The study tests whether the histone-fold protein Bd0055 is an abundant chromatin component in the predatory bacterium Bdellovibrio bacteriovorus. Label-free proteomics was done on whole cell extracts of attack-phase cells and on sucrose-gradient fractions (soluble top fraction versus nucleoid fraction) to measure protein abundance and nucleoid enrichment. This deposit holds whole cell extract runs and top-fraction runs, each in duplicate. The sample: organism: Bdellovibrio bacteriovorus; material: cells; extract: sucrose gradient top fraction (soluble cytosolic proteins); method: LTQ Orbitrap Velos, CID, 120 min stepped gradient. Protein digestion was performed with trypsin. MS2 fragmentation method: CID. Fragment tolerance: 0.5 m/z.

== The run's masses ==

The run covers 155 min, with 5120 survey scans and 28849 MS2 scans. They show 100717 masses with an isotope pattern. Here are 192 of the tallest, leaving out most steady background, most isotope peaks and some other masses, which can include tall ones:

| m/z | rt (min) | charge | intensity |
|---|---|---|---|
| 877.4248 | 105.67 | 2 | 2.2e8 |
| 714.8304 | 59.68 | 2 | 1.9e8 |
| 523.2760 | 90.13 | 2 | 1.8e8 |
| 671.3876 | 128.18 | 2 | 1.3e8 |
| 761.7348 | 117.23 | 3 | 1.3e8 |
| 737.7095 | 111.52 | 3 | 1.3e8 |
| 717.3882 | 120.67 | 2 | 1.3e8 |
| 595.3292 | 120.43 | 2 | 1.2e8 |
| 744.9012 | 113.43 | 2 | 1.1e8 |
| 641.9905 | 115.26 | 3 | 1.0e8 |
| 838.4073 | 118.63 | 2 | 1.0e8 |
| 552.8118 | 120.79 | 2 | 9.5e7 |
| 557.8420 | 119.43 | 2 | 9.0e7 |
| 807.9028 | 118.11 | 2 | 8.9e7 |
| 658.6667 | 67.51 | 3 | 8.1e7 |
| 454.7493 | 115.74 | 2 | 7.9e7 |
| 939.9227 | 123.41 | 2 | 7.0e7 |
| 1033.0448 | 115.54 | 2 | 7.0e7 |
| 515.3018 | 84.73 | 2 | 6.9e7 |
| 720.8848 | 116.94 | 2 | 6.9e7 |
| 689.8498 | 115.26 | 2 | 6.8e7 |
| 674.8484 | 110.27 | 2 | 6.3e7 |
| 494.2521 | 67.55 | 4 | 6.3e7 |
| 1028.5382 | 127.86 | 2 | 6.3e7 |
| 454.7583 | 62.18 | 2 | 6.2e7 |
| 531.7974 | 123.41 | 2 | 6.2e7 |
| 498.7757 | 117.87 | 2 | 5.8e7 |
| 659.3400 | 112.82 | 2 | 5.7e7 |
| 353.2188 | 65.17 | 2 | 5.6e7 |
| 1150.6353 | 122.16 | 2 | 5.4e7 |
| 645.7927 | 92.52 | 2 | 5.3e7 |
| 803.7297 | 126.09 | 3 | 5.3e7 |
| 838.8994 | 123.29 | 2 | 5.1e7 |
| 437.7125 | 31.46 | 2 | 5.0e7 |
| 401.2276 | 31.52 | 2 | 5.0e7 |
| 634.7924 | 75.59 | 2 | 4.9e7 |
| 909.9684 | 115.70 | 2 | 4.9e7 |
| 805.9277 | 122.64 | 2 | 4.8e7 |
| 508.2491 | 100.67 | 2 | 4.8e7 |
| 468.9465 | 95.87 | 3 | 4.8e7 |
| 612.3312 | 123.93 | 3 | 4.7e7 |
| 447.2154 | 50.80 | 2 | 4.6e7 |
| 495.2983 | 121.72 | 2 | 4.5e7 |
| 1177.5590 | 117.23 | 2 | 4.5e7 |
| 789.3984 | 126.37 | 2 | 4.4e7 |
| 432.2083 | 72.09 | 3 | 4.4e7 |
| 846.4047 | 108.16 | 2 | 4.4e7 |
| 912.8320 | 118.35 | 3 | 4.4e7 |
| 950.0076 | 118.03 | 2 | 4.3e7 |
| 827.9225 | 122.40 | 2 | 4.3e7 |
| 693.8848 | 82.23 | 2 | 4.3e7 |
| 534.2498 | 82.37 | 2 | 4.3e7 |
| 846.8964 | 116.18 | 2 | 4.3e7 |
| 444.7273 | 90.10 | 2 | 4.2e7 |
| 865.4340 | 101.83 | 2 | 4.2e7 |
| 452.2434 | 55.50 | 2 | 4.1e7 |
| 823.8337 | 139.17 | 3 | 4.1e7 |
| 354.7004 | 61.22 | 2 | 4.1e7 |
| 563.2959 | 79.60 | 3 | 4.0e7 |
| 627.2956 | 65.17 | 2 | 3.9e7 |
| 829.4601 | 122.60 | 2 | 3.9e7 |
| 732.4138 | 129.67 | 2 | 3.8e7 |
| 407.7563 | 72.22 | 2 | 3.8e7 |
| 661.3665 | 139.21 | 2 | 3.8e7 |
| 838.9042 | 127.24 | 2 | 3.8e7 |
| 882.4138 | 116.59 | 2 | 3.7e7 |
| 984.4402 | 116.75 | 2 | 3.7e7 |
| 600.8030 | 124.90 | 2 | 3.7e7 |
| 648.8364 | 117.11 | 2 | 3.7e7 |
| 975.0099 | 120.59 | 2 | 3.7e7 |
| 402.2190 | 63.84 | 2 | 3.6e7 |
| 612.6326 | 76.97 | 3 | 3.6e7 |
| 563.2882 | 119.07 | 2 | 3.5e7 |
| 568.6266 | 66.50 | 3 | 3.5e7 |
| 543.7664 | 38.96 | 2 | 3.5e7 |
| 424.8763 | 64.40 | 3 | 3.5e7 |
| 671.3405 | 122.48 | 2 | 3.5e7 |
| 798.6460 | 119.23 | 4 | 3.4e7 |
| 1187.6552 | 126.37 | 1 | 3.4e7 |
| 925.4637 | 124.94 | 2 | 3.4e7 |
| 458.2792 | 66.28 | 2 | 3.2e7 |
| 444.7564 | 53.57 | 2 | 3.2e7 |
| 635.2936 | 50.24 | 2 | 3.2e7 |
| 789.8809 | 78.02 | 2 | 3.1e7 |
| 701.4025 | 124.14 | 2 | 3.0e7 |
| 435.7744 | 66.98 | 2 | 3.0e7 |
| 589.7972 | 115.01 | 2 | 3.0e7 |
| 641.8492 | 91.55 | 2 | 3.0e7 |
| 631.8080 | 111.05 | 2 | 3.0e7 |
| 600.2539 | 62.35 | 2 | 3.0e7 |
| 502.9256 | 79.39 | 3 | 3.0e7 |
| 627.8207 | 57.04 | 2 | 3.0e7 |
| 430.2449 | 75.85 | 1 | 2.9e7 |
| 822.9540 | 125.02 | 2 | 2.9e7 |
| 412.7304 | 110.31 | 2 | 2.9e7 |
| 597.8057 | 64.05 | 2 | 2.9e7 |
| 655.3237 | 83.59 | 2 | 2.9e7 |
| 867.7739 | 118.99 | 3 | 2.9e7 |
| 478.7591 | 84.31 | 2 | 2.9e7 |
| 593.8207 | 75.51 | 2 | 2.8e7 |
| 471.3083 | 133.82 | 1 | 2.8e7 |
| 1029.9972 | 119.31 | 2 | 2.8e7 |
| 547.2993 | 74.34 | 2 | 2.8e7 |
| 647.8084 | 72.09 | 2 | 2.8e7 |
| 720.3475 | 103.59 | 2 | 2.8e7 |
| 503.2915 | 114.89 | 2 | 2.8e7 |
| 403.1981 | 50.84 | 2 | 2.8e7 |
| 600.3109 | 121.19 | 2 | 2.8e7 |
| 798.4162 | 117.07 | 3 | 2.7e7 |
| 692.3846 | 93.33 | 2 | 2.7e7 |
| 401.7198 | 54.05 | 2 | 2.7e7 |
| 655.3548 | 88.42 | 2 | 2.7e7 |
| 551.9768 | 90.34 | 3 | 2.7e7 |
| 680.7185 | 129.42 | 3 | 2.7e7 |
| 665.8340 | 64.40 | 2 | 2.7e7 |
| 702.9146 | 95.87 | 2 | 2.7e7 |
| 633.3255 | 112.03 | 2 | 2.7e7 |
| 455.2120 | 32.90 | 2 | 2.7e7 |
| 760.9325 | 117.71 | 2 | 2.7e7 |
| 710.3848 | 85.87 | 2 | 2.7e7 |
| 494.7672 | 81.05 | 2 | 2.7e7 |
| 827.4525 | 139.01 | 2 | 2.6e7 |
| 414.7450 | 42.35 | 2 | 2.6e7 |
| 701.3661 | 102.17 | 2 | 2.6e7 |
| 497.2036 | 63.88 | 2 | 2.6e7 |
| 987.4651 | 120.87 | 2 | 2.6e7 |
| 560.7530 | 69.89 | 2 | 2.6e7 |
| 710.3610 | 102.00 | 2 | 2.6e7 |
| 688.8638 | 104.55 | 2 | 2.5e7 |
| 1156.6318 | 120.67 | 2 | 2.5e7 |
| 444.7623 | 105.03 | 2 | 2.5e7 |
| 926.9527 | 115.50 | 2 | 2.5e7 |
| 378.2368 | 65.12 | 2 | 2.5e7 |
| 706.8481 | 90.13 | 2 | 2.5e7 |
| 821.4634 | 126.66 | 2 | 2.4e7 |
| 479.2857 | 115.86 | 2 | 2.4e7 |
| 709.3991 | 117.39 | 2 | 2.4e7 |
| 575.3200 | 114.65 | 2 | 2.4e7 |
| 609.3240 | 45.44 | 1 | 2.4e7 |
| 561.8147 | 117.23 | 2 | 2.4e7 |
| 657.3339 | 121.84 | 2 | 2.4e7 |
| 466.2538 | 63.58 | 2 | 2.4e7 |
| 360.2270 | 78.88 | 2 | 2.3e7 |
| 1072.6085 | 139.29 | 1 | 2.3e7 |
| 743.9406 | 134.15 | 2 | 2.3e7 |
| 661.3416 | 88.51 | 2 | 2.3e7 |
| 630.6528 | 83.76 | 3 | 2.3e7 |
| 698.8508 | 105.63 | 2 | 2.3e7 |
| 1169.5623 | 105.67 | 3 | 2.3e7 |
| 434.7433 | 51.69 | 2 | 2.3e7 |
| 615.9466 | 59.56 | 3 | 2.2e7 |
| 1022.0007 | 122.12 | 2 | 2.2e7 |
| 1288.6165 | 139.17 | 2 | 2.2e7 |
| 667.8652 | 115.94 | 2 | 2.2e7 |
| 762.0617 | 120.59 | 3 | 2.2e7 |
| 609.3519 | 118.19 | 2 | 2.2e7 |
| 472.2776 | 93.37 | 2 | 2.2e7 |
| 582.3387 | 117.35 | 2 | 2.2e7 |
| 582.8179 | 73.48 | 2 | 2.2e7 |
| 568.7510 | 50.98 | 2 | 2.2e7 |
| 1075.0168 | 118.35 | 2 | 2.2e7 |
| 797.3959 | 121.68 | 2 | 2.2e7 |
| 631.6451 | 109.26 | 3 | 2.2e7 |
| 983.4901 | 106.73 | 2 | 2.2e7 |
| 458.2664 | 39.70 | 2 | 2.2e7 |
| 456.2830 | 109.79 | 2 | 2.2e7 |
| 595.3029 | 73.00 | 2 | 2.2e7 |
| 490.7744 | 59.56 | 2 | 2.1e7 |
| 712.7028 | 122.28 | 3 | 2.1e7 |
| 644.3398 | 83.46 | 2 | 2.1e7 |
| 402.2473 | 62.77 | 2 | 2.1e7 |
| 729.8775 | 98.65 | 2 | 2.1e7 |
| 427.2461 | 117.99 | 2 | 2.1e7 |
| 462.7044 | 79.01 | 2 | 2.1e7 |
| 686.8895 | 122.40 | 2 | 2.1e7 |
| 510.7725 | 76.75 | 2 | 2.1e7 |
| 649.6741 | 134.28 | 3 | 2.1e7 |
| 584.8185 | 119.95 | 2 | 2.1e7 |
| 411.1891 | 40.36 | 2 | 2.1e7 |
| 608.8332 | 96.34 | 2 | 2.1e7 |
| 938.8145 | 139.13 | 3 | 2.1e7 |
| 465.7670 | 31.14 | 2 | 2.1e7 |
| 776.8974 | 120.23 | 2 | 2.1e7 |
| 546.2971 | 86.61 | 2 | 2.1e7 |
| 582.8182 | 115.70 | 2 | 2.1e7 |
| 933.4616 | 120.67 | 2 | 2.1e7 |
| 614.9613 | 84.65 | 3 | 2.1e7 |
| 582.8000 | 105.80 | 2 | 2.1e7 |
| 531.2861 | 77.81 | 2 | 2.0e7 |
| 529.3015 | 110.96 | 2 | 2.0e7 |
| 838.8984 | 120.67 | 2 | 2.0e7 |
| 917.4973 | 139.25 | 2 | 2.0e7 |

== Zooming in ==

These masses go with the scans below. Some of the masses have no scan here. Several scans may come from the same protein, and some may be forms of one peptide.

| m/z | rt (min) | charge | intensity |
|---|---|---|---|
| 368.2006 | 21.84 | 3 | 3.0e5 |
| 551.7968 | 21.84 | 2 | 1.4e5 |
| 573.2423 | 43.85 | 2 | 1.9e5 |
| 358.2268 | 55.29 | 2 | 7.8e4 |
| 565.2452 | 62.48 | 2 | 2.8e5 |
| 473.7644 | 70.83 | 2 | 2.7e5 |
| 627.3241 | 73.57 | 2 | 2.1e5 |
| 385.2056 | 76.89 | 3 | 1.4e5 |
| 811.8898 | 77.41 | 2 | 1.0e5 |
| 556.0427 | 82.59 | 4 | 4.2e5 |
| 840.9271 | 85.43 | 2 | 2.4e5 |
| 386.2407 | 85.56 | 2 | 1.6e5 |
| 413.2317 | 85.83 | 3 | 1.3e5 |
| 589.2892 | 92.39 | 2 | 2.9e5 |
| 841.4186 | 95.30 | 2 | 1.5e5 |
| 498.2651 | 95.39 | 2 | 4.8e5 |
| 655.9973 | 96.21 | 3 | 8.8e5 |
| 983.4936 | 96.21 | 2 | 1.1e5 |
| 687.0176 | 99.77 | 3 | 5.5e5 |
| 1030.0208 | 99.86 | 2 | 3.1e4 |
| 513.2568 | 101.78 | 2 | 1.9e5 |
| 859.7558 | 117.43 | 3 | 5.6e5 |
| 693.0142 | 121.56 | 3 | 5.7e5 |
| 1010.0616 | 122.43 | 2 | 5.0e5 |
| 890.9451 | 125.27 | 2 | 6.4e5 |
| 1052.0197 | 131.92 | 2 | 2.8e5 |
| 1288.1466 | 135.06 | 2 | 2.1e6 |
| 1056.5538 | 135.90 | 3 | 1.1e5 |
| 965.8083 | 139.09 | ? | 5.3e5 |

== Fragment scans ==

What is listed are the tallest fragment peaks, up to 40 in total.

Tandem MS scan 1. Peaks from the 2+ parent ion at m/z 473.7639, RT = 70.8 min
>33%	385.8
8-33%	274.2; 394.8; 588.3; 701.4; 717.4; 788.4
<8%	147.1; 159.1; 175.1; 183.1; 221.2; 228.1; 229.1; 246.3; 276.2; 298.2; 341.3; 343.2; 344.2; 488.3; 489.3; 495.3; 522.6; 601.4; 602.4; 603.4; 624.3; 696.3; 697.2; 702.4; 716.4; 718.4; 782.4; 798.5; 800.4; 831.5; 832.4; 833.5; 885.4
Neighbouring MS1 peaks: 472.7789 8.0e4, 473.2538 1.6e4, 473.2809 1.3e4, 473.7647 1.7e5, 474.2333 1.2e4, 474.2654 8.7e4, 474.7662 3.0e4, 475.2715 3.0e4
Leading candidate: ASSLNDLVK - 98%
Protein: Imidazolonepropionase (hutI, Q6MJP9)
Peak labels:
y1: 147.1
b2: 159.1
y2: 246.3
y7-H2O^2: 385.8
y7^2: 394.8
y5: 588.3
y6: 701.4
y6 13C: 702.4
b8-H2O: 782.4
y7: 788.4
b8: 800.4

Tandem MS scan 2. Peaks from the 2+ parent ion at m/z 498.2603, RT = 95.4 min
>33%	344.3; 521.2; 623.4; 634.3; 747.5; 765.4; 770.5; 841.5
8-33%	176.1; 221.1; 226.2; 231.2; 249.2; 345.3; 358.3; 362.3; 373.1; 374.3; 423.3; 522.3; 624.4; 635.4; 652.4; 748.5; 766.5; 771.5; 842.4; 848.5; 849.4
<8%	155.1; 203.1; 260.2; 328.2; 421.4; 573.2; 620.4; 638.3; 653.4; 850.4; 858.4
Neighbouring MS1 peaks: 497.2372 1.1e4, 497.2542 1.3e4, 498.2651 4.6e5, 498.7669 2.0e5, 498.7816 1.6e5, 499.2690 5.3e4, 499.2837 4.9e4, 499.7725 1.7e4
Leading candidate: GPAFEAYLK - 90%
Protein: GTP pyrophosphokinase (Bd1570, Q6MMQ6)
Peak labels:
b2: 155.1
b3: 226.2
y2: 260.2
b4: 373.1
y7^2: 421.4
y3: 423.3
b6: 573.2
y5: 623.4
y5 13C: 624.4
y6: 770.5
y6 13C: 771.5
y7: 841.5
y7 13C: 842.4
b8: 849.4
b8 13C: 850.4

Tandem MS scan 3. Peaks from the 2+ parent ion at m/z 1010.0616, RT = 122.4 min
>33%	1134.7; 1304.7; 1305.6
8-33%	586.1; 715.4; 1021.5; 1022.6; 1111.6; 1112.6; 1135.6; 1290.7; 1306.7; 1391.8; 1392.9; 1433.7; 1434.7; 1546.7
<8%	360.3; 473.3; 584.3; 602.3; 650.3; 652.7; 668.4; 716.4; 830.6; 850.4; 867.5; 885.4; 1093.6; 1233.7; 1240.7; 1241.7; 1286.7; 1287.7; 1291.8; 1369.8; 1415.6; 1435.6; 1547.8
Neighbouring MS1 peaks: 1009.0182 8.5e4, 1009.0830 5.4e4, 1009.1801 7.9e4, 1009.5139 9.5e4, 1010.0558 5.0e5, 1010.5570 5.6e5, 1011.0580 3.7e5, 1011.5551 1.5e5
Leading candidate: LAQSEVTGVLLPTADLYTK - 90%
Protein: Imidazolonepropionase (hutI, Q6MJP9)
Peak labels:
b9-H2O: 867.5
b9: 885.4
y9: 1021.5
y9 13C: 1022.6
b11-H2O: 1093.6
b11: 1111.6
b11 13C: 1112.6
y10: 1134.7
y10 13C: 1135.6
y11: 1233.7
y12: 1290.7
y13: 1391.8
y13 13C: 1392.9

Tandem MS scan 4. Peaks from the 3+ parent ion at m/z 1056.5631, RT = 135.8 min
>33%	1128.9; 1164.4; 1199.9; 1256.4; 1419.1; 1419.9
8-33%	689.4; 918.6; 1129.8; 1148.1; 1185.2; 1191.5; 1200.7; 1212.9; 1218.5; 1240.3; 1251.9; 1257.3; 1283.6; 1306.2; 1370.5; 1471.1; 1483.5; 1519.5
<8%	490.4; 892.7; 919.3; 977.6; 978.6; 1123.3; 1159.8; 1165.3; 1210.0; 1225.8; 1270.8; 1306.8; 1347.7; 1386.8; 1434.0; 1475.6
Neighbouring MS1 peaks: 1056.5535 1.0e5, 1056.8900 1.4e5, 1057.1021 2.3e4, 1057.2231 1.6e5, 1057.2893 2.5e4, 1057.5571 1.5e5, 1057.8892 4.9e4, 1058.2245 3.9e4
Leading candidate: MSLPEVIAAYTVGGAHALNLQNEVGSLEVGK - 90%
Protein: Imidazolonepropionase (hutI, Q6MJP9)
Peak labels:
y7: 689.4
y18^2: 918.6
y22^2: 1128.9
y11: 1159.8
y23^2: 1164.4
y24^2: 1199.9
b24^2: 1240.3
y25^2: 1256.4
y26^2: 1306.2
y27^2: 1370.5
y13: 1386.8
y28^2: 1419.1
y29^2: 1475.6

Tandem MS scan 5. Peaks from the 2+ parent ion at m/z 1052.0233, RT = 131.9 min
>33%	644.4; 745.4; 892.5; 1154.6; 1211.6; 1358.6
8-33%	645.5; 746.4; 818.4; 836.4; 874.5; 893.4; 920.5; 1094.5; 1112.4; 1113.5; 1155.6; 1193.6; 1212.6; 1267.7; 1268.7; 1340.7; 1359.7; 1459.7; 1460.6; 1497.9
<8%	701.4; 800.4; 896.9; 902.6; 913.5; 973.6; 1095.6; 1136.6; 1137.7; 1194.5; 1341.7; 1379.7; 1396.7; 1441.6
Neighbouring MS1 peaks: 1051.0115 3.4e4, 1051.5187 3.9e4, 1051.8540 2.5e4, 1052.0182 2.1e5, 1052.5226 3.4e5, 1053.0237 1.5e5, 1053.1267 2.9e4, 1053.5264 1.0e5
Leading candidate: TDLFETEIYVFTPTGDVR - 90%
Protein: GTP pyrophosphokinase (Bd1570, Q6MMQ6)
Peak labels:
y6: 644.4
y6 13C: 645.5
y7: 745.4
y7 13C: 746.4
b7-H2O: 818.4
b7: 836.4
y8-H2O: 874.5
y8: 892.5
y8 13C: 893.4
y9-H2O: 973.6
b9-H2O: 1094.5
b9-H2O 13C: 1095.6
b9: 1112.4
b9 13C: 1113.5
y10-H2O: 1136.6
y10: 1154.6
y10 13C: 1155.6
b10-H2O: 1193.6
b10-H2O 13C: 1194.5
b10: 1211.6
b10 13C: 1212.6
y11: 1267.7
y11 13C: 1268.7
b11-H2O: 1340.7
b11: 1358.6
b11 13C: 1359.7
y12-NH3: 1379.7
y12: 1396.7
b12-H2O: 1441.6
b12: 1459.7
b12 13C: 1460.6
y13: 1497.9

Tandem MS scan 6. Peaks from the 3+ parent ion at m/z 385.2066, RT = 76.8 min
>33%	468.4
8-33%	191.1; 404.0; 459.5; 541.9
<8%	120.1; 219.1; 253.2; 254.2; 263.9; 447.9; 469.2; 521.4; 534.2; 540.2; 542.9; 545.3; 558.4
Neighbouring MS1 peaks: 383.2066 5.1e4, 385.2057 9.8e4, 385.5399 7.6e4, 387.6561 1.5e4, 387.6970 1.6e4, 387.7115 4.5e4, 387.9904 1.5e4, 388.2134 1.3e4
Leading candidate: AFEFDQLRK - 90%
Protein: GTP pyrophosphokinase (Bd1570, Q6MMQ6)
Peak labels:
imm. F: 120.1
a2: 191.1
b2: 219.1
y6^2: 404.0
y7-H2O^2: 459.5
y7^2: 468.4
y8^2: 541.9

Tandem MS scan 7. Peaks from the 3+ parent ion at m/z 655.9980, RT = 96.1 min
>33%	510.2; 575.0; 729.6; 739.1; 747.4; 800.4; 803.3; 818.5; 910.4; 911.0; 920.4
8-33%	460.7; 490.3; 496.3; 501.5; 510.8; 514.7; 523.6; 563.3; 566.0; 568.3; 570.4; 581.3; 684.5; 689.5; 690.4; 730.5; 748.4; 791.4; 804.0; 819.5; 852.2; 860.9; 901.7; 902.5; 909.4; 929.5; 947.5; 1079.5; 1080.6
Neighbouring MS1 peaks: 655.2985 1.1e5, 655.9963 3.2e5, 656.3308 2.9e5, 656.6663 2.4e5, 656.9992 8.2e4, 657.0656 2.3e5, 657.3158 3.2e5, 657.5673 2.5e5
Leading candidate: EHSNLPIEVEAGTVEDVK - 99%
Protein: Probable nicotinate-nucleotide pyrophosphorylase [carboxylating] (nadC, Q6MJL3)
Peak labels:
b8^2: 460.7
y4: 490.3
b9-H2O^2: 501.5
b9^2: 510.2
y10^2: 523.6
b5-H2O: 563.3
b10-H2O^2: 566.0
b10^2: 575.0
b5: 581.3
y13-H2O^2: 684.5
b13^2: 689.5
y6: 690.4
b14^2: 739.1
y7: 747.4
y7 13C: 748.4
b7: 791.4
y8-H2O: 800.4
b15^2: 803.3
y8: 818.5
y8 13C: 819.5
b16^2: 860.9
b8-H2O: 902.5
b17^2: 910.4
b8: 920.4
y9-H2O: 929.5
y9: 947.5

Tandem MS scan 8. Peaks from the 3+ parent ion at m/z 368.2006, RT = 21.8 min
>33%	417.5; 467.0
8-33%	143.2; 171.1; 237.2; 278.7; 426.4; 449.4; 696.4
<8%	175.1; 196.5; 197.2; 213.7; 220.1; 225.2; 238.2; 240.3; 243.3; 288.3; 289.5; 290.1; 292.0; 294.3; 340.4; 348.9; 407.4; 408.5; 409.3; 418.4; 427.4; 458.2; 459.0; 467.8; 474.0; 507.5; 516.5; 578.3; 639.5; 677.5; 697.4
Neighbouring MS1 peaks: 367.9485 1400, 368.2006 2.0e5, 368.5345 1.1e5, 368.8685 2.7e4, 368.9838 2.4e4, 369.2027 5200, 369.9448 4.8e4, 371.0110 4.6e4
Leading candidate: AVVHGGGVNHR - 99%
Protein: Probable nicotinate-nucleotide pyrophosphorylase [carboxylating] (nadC, Q6MJL3)
Peak labels:
a2: 143.2
b2: 171.1
y1: 175.1
y8^3: 278.7
y5^2: 292.0
y2-H2O: 294.3
y7^2: 348.9
b4: 407.4
y3-NH3: 409.3
y8^2: 417.5
y3: 426.4
y3 13C: 427.4
y9^2: 467.0
y10^2: 516.5
b7: 578.3
y7: 696.4
y7 13C: 697.4

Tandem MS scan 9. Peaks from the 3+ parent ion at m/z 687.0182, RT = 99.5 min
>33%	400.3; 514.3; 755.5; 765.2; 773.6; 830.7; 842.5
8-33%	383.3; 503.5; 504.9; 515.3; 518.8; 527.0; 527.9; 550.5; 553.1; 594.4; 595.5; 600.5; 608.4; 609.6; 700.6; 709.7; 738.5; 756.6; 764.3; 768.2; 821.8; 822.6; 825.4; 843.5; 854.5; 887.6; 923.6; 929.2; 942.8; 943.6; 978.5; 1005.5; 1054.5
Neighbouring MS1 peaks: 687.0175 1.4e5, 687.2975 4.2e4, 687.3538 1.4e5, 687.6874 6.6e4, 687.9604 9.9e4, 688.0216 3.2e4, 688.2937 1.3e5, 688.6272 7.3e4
Leading candidate: AVHNGVEFSLYSIQNPQR - 90%
Protein: Putative lactoylglutathione lyase (Bd2520, Q6MK89)
Peak labels:
y3: 400.3
y8^2: 503.5
y4: 514.3
y4 13C: 515.3
b10-H2O^2: 518.8
b10^2: 527.9
y10-H2O^2: 594.4
b11-H2O^2: 600.5
b11^2: 609.6
b13-H2O^2: 700.6
b13^2: 709.7
y6: 755.5
y6 13C: 756.6
b14^2: 773.6
y7-NH3: 825.4
b15^2: 830.7
y7: 842.5
y7 13C: 843.5
b8: 854.5
y8: 1005.5
b10: 1054.5

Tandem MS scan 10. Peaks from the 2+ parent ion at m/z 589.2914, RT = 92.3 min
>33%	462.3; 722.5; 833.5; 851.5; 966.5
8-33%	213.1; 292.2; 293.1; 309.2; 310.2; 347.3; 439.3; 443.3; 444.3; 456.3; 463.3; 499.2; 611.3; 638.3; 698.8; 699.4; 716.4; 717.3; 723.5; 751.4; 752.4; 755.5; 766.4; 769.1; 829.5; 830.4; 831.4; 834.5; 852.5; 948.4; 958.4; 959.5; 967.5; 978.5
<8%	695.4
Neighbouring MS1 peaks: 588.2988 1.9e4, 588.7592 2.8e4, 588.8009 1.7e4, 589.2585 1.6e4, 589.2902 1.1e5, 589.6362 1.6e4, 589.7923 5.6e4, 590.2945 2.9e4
Leading candidate: NPDEFLDTVK - 99%
Protein: GTP pyrophosphokinase (Bd1570, Q6MMQ6)
Peak labels:
b3-H2O: 309.2
b3-NH3: 310.2
y3: 347.3
b4-NH3: 439.3
y4-H2O: 444.3
b4: 456.3
y4: 462.3
y4 13C: 463.3
b6: 716.4
y6: 722.5
y6 13C: 723.5
b7: 831.4
y7: 851.5
y7 13C: 852.5
y8: 966.5
y8 13C: 967.5

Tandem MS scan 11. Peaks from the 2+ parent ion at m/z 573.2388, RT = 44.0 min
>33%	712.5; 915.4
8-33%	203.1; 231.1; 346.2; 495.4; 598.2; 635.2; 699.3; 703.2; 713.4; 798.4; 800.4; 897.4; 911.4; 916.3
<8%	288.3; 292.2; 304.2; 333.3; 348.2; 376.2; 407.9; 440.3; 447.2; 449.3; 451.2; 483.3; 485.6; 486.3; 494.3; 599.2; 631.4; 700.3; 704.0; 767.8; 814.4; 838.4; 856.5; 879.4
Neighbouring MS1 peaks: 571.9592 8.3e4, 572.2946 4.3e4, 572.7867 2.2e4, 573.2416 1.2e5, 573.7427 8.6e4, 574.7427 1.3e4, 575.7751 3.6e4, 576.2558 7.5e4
Leading candidate: TEDTTFM[+15.9949]ER - 90%
Protein: GTP pyrophosphokinase (Bd1570, Q6MMQ6)
Peak labels:
a2: 203.1
b2: 231.1
y2: 304.2
b3: 346.2
b4: 447.2
y3: 451.2
y4: 598.2
y4 13C: 599.2
y5: 699.3
y5 13C: 700.3
y6: 800.4
y7-H2O: 897.4
y7: 915.4
y7 13C: 916.3

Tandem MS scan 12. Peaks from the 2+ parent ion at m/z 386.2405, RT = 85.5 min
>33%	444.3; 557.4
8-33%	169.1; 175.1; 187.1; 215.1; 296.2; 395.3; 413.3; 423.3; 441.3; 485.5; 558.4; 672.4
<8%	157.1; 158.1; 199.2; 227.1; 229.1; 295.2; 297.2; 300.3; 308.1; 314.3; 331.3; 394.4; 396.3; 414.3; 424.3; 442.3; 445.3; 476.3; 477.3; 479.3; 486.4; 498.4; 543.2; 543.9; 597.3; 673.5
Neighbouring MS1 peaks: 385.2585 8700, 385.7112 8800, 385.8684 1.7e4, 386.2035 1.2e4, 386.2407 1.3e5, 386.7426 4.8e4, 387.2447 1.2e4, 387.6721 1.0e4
Leading candidate: VDLLGVR - 99%
Protein: CinA-like protein (che, Q6MQF8)
Peak labels:
y1-H2O: 157.1
y1-NH3: 158.1
y1: 175.1
a2: 187.1
b2: 215.1
a3: 300.3
y3-NH3: 314.3
y3: 331.3
b4-H2O: 423.3
b4-H2O 13C: 424.3
b4: 441.3
b4 13C: 442.3
y4: 444.3
y4 13C: 445.3
b5: 498.4
y5: 557.4
y5 13C: 558.4
b6: 597.3
y6: 672.4
y6 13C: 673.5

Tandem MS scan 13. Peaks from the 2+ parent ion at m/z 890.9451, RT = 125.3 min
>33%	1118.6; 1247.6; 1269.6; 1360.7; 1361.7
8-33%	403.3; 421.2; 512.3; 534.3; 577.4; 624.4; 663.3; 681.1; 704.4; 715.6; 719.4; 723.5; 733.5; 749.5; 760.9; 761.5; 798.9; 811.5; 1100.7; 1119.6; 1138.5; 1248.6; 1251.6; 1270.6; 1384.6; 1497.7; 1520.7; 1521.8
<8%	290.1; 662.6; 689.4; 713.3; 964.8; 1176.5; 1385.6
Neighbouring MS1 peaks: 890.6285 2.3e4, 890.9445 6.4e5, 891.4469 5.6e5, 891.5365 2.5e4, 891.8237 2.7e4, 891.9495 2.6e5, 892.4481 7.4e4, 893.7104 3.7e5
Leading candidate: AIVLDPDGHSIELC[+57.0215]EL - 98%
Protein: Putative lactoylglutathione lyase (Bd2520, Q6MK89)
Peak labels:
y3: 421.2
b5: 512.3
y4: 534.3
b12^2: 624.4
y5: 663.3
b13^2: 681.1
y13^2: 749.5
b14^2: 760.9
y14^2: 798.9
b11-H2O: 1100.7
b11: 1118.6
b11 13C: 1119.6
b12: 1247.6
b12 13C: 1248.6
y11-H2O: 1251.6
y11: 1269.6
y11 13C: 1270.6
b13: 1360.7
b13 13C: 1361.7
y12: 1384.6
y12 13C: 1385.6
y13: 1497.7
b14: 1520.7
b14 13C: 1521.8

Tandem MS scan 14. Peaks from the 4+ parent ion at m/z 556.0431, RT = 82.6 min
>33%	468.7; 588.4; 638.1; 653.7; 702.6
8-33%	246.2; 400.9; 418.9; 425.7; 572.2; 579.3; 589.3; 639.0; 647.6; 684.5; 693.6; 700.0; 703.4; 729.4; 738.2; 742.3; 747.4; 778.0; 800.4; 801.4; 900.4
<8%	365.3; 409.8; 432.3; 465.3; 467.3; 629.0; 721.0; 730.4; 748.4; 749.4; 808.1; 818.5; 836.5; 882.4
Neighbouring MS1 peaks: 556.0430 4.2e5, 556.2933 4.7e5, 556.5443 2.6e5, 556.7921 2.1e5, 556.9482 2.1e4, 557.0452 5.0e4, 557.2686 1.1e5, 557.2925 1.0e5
Relative to scan 7, this peptide measures about 255.17 Da heavier. The peaks in common include that scan's y7. Shifted by that mass, divided by the ion's charge: that scan's b5 to 836.5 (b7 here), b9^2 to 638.1 (b11^2 here), b10^2 to 702.6 (b12^2 here).
Leading candidate: VREHSNLPIEVEAGTVEDVK - 90%
Protein: Probable nicotinate-nucleotide pyrophosphorylase [carboxylating] (nadC, Q6MJL3)
Peak labels:
y2: 246.2
b7^2: 418.9
b11^3: 425.7
b8^2: 467.3
b12^3: 468.7
b10-H2O^2 or y11-H2O^2: 579.3
y11^2 or b10^2: 588.4
b11-H2O^2: 629.0
b11^2: 638.1
y13-H2O^2: 684.5
y13^2 or b12-H2O^2: 693.6
b12^2: 702.6
b13^2: 738.2
y7: 747.4
y7 13C: 748.4
y8-H2O: 800.4
y8-H2O 13C: 801.4
b15-H2O^2: 808.1
b7: 836.5

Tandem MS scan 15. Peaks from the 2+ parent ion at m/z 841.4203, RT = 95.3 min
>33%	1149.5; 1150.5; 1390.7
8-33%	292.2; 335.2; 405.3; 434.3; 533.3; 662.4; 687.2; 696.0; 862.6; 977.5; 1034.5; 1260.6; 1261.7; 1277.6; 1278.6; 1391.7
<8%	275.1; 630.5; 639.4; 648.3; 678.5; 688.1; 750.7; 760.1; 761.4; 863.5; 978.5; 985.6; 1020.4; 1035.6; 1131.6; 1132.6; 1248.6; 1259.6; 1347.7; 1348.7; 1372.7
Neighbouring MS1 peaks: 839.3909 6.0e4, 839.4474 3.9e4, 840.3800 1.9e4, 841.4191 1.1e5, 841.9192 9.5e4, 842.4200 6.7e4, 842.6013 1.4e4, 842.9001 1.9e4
Leading candidate: YQLQN[+0.9840]GDTVEVVTSK - 98%
Protein: GTP pyrophosphokinase (Bd1570, Q6MMQ6)
Peak labels:
b2-NH3: 275.1
b2: 292.2
y3: 335.2
b3: 405.3
y4: 434.3
b4 or y5: 533.3
y12^2: 639.4
b5: 648.3
y6: 662.4
y13^2: 696.0
y14^2: 760.1
y7: 761.4
y8: 862.6
y8 13C: 863.5
y9: 977.5
y9 13C: 978.5
b9: 1020.4
y10: 1034.5
y10 13C: 1035.6
y11: 1149.5
y11 13C: 1150.5
b11: 1248.6
y12-H2O: 1259.6
y12-NH3: 1260.6
y12-NH3 13C: 1261.7
y12: 1277.6
y12 13C: 1278.6
b12: 1347.7
b12 13C: 1348.7
y13-H2O: 1372.7
y13: 1390.7
y13 13C: 1391.7

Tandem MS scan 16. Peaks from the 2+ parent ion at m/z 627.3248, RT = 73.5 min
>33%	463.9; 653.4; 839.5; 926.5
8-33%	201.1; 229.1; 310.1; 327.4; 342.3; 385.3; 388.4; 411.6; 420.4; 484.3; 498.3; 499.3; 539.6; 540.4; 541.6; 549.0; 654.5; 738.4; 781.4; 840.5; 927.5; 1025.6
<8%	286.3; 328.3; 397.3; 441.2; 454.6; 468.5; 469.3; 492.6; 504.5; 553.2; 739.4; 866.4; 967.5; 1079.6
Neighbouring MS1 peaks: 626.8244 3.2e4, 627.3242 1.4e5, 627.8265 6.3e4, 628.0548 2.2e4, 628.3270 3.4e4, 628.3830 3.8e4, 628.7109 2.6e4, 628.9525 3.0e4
Leading candidate: DLVSWHQNVR - 99%
Protein: GTP pyrophosphokinase (Bd1570, Q6MMQ6)
Peak labels:
a2: 201.1
b2: 229.1
b3-H2O: 310.1
y5^2: 327.4
y3: 388.4
b4-H2O: 397.3
y6^2: 420.4
y7^2: 463.9
y4-H2O: 498.3
y8-H2O^2: 504.5
y5: 653.4
y5 13C: 654.5
b6: 738.4
b6 13C: 739.4
y6: 839.5
y6 13C: 840.5
b7: 866.4
y7: 926.5
y7 13C: 927.5
y8: 1025.6
b9: 1079.6

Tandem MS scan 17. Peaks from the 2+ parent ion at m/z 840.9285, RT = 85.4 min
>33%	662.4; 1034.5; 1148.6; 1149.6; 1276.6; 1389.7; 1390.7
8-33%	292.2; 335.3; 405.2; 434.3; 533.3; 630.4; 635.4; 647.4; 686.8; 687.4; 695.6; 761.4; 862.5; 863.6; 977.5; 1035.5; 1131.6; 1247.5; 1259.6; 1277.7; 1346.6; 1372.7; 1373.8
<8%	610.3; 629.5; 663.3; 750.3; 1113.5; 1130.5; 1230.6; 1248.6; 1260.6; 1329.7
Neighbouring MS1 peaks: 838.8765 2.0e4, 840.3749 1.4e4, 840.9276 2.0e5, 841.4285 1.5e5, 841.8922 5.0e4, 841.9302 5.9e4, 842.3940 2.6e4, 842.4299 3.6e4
Compared with scan 15, the neutral mass is about 0.98 Da lighter. Shared peaks include scan 15's y3, y4, y6, y7, y8, y9, y10 and y13^2.
Leading candidate: YQLQNGDTVEVVTSK - 99%
Protein: GTP pyrophosphokinase (Bd1570, Q6MMQ6)
Peak labels:
b2: 292.2
y3: 335.3
b3: 405.2
y4: 434.3
b4 or y5: 533.3
b5-H2O: 629.5
b5: 647.4
y6: 662.4
y6 13C: 663.3
b6-NH3: 687.4
y13^2: 695.6
y14-H2O^2: 750.3
y7: 761.4
y8: 862.5
y8 13C: 863.6
y9: 977.5
y10: 1034.5
y10 13C: 1035.5
y11-NH3 or b10-NH3: 1131.6
y11: 1148.6
y11 13C: 1149.6
b11-NH3: 1230.6
b11: 1247.5
b11 13C: 1248.6
y12-NH3: 1259.6
y12-NH3 13C: 1260.6
y12: 1276.6
y12 13C: 1277.7
b12-NH3: 1329.7
b12: 1346.6
y13-NH3: 1372.7
y13-NH3 13C: 1373.8
y13: 1389.7
y13 13C: 1390.7

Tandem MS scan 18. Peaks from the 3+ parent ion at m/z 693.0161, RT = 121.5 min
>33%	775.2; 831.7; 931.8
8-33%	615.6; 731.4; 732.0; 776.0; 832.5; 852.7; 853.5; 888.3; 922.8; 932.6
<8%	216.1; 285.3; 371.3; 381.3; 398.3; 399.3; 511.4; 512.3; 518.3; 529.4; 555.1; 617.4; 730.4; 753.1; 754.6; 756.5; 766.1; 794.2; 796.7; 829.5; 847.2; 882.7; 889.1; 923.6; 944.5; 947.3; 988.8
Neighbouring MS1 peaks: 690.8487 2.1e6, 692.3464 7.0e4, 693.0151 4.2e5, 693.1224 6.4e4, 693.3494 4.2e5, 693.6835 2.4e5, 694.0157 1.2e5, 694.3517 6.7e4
Leading candidate: TNSLISVDGMDDVLVHYAK - 99%
Protein: GTP pyrophosphokinase (Bd1570, Q6MMQ6)
Peak labels:
b2: 216.1
b3-H2O: 285.3
y3: 381.3
y4: 518.3
b5: 529.4
y5: 617.4
y6: 730.4
y14^2: 775.2
y7: 829.5
y15^2: 831.7
y16^2: 888.3
y17-H2O^2 or y17-NH3^2: 922.8
y17^2: 931.8
y8: 944.5
y18^2: 988.8

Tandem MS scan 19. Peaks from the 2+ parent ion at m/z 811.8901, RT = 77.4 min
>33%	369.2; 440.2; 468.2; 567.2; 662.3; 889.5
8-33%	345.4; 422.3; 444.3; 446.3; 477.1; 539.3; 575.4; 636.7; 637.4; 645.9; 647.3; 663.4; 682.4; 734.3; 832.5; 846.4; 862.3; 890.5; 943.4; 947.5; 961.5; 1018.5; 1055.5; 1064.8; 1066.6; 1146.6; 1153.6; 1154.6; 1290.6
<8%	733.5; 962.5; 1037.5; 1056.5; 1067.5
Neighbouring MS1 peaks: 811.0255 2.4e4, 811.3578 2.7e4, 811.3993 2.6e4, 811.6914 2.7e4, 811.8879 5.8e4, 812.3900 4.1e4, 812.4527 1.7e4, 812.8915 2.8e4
Leading candidate: DTLM[+15.9949]QEGAVSETVAR - 99%
Protein: CinA-like protein (che, Q6MQF8)
Peak labels:
y3: 345.4
y4: 446.3
b4: 477.1
y5: 575.4
y12^2: 647.3
y6: 662.3
y6 13C: 663.4
b6: 734.3
y8: 832.5
b8: 862.3
y9: 889.5
y9 13C: 890.5
b9-H2O: 943.4
b9: 961.5
b9 13C: 962.5
y10: 1018.5
y11: 1146.6

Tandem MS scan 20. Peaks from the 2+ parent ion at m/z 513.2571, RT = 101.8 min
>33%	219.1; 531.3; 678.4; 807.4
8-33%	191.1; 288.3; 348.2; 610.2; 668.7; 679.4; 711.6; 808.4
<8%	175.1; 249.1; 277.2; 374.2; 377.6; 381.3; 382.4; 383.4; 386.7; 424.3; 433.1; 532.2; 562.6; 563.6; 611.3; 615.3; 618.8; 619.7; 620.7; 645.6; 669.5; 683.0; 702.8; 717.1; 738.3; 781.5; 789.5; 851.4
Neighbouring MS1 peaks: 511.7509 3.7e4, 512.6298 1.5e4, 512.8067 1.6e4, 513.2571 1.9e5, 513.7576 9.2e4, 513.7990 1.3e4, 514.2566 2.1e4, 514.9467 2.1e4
Leading candidate: AFEFDQLR - 99%
Protein: GTP pyrophosphokinase (Bd1570, Q6MMQ6)
Peak labels:
y1: 175.1
a2: 191.1
b2: 219.1
y2: 288.3
b3: 348.2
y4: 531.3
y4 13C: 532.2
b5: 610.2
b5 13C: 611.3
y5: 678.4
y5 13C: 679.4
b6: 738.3
y6: 807.4
y6 13C: 808.4
b7: 851.4

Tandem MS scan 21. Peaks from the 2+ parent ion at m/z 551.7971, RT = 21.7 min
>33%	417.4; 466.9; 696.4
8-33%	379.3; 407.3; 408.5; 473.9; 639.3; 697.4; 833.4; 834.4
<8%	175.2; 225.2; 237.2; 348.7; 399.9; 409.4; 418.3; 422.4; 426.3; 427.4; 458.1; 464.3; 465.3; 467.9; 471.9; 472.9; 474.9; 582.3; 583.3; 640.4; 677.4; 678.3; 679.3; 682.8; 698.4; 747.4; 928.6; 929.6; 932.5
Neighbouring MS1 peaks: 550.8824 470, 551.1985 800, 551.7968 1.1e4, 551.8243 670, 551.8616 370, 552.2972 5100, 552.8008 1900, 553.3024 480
The same neutral mass as scan 8, in a different charge state and at about the same time. Recurring here: that scan's b4, y1, y3, y7, y7^2, y8^2 and y9^2.
Leading candidate: AVVHGGGVNHR - 99%
Protein: Probable nicotinate-nucleotide pyrophosphorylase [carboxylating] (nadC, Q6MJL3)
Peak labels:
y1: 175.2
y7^2: 348.7
a4: 379.3
b4: 407.3
y8^2: 417.4
y3: 426.3
b5: 464.3
b5 13C: 465.3
y9^2: 466.9
y5: 582.3
y5 13C: 583.3
y6: 639.3
y6 13C: 640.4
b8: 677.4
y7-NH3: 679.3
y7: 696.4
y7 13C: 697.4
y8: 833.4
y8 13C: 834.4
b10: 928.6
b10 13C: 929.6
y9: 932.5

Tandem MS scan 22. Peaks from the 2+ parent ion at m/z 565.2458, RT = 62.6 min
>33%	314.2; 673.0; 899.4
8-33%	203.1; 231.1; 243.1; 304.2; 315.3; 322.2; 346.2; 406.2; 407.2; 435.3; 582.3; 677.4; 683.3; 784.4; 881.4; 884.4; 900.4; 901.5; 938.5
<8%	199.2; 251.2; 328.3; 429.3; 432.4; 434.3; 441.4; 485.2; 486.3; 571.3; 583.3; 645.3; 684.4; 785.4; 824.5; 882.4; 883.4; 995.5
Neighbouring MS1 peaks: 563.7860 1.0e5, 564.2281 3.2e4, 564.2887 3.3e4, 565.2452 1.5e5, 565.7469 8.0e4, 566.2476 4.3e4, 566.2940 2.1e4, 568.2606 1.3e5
Relative to scan 11, the neutral mass is about 15.99 Da lighter. The peaks in common include that scan's b2, b3 and y2. Moved by the same mass: that scan's y3 to 435.3, y4 to 582.3, y5 to 683.3, y6 to 784.4, y7 to 899.4.
Leading candidate: TEDTTFMER - 99%
Protein: GTP pyrophosphokinase (Bd1570, Q6MMQ6)
Peak labels:
a2: 203.1
b2: 231.1
y2: 304.2
b3-H2O: 328.3
b3: 346.2
b4-H2O: 429.3
y3: 435.3
y7-H2O^2: 441.4
y4: 582.3
y4 13C: 583.3
b6-H2O: 677.4
y5: 683.3
y5 13C: 684.4
y6: 784.4
y6 13C: 785.4
y7-H2O: 881.4
y7: 899.4
y7 13C: 900.4

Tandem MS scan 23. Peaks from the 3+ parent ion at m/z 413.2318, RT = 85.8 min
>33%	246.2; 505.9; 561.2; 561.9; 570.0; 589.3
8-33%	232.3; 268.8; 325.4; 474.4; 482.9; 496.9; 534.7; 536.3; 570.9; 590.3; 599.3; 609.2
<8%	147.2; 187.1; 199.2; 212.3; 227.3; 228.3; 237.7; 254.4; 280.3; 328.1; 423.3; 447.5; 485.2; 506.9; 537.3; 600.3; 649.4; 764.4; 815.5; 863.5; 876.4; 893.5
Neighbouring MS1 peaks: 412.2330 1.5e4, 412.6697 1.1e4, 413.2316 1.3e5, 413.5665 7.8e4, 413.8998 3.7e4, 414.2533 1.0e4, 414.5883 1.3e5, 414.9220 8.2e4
Leading candidate: unknown

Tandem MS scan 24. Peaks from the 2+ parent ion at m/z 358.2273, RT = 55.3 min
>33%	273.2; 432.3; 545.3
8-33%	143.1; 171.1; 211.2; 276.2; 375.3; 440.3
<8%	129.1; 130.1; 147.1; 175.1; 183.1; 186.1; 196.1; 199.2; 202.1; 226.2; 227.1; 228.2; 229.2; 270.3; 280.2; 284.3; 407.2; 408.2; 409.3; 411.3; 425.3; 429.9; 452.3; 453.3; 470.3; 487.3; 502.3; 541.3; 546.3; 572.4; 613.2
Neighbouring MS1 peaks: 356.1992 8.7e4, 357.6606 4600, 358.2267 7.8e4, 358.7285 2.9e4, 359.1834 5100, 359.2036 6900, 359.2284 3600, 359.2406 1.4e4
Leading candidate: GIIGVTR - 90%
Protein: GTP pyrophosphokinase (Bd1570, Q6MMQ6)
Peak labels:
a2: 143.1
b2: 171.1
y1: 175.1
y5^2: 273.2
y2: 276.2
b3: 284.3
y3: 375.3
y4: 432.3
b5: 440.3
b6: 541.3
y5: 545.3
y5 13C: 546.3

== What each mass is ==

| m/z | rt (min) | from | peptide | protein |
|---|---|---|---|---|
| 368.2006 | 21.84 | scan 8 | AVVHGGGVNHR | nadC |
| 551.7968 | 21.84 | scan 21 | AVVHGGGVNHR | nadC |
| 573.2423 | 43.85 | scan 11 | TEDTTFM[+15.9949]ER | GTP pyrophosphokinase (Q6MMQ6) |
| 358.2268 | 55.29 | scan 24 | GIIGVTR | GTP pyrophosphokinase (Q6MMQ6) |
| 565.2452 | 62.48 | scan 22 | TEDTTFMER | GTP pyrophosphokinase (Q6MMQ6) |
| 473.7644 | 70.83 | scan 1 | ASSLNDLVK | hutI |
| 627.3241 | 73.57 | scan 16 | DLVSWHQNVR | GTP pyrophosphokinase (Q6MMQ6) |
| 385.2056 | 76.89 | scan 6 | AFEFDQLRK | GTP pyrophosphokinase (Q6MMQ6) |
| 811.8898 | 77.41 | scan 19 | DTLM[+15.9949]QEGAVSETVAR | che |
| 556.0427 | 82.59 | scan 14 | VREHSNLPIEVEAGTVEDVK | nadC |
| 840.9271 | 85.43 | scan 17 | YQLQNGDTVEVVTSK | GTP pyrophosphokinase (Q6MMQ6) |
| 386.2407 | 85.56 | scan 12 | VDLLGVR | che |
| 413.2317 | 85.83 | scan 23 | no label | - |
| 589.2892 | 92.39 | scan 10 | NPDEFLDTVK | GTP pyrophosphokinase (Q6MMQ6) |
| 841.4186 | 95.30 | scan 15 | YQLQN[+0.9840]GDTVEVVTSK | GTP pyrophosphokinase (Q6MMQ6) |
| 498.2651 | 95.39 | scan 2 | GPAFEAYLK | GTP pyrophosphokinase (Q6MMQ6) |
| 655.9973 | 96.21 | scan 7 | EHSNLPIEVEAGTVEDVK | nadC |
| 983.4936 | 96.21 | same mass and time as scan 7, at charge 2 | EHSNLPIEVEAGTVEDVK | nadC |
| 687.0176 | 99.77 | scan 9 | AVHNGVEFSLYSIQNPQR | Putative lactoylglutathione lyase (Q6MK89) |
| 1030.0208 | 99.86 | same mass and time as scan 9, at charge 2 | AVHNGVEFSLYSIQNPQR | Putative lactoylglutathione lyase (Q6MK89) |
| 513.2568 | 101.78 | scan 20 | AFEFDQLR | GTP pyrophosphokinase (Q6MMQ6) |
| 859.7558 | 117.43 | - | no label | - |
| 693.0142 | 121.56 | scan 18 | TNSLISVDGMDDVLVHYAK | GTP pyrophosphokinase (Q6MMQ6) |
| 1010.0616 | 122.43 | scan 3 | LAQSEVTGVLLPTADLYTK | hutI |
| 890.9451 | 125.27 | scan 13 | AIVLDPDGHSIELC[+57.0215]EL | Putative lactoylglutathione lyase (Q6MK89) |
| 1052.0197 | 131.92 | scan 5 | TDLFETEIYVFTPTGDVR | GTP pyrophosphokinase (Q6MMQ6) |
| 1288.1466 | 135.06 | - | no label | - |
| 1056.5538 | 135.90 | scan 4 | MSLPEVIAAYTVGGAHALNLQNEVGSLEVGK | hutI |
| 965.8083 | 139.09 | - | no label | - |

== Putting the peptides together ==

- Scans 1, 3 and 4: 3 peptides of Imidazolonepropionase (hutI, Q6MJP9). These scans cover residues 132-140, 292-310 and 355-385 of its 423 residues.
- Scans 2, 5, 6, 10, 11, 15, 16, 17, 18, 20, 22 and 24: 10 peptides of GTP pyrophosphokinase (Bd1570, Q6MMQ6). These scans cover residues 375-412, 449-463, 521-529, 569-577, 589-607, 637-645 and 729-735 of its 738 residues.
- Scans 7, 8, 14 and 21: 3 peptides of Probable nicotinate-nucleotide pyrophosphorylase [carboxylating] (nadC, Q6MJL3). These scans cover residues 141-151 and 178-197 of its 274 residues.
- Scans 9 and 13: 2 peptides of Putative lactoylglutathione lyase (Bd2520, Q6MK89). These scans cover residues 43-60 and 103-118 of its 118 residues.
- Scans 12 and 19: 2 peptides of CinA-like protein (che, Q6MQF8). These scans cover residues 60-66 and 68-82 of its 161 residues.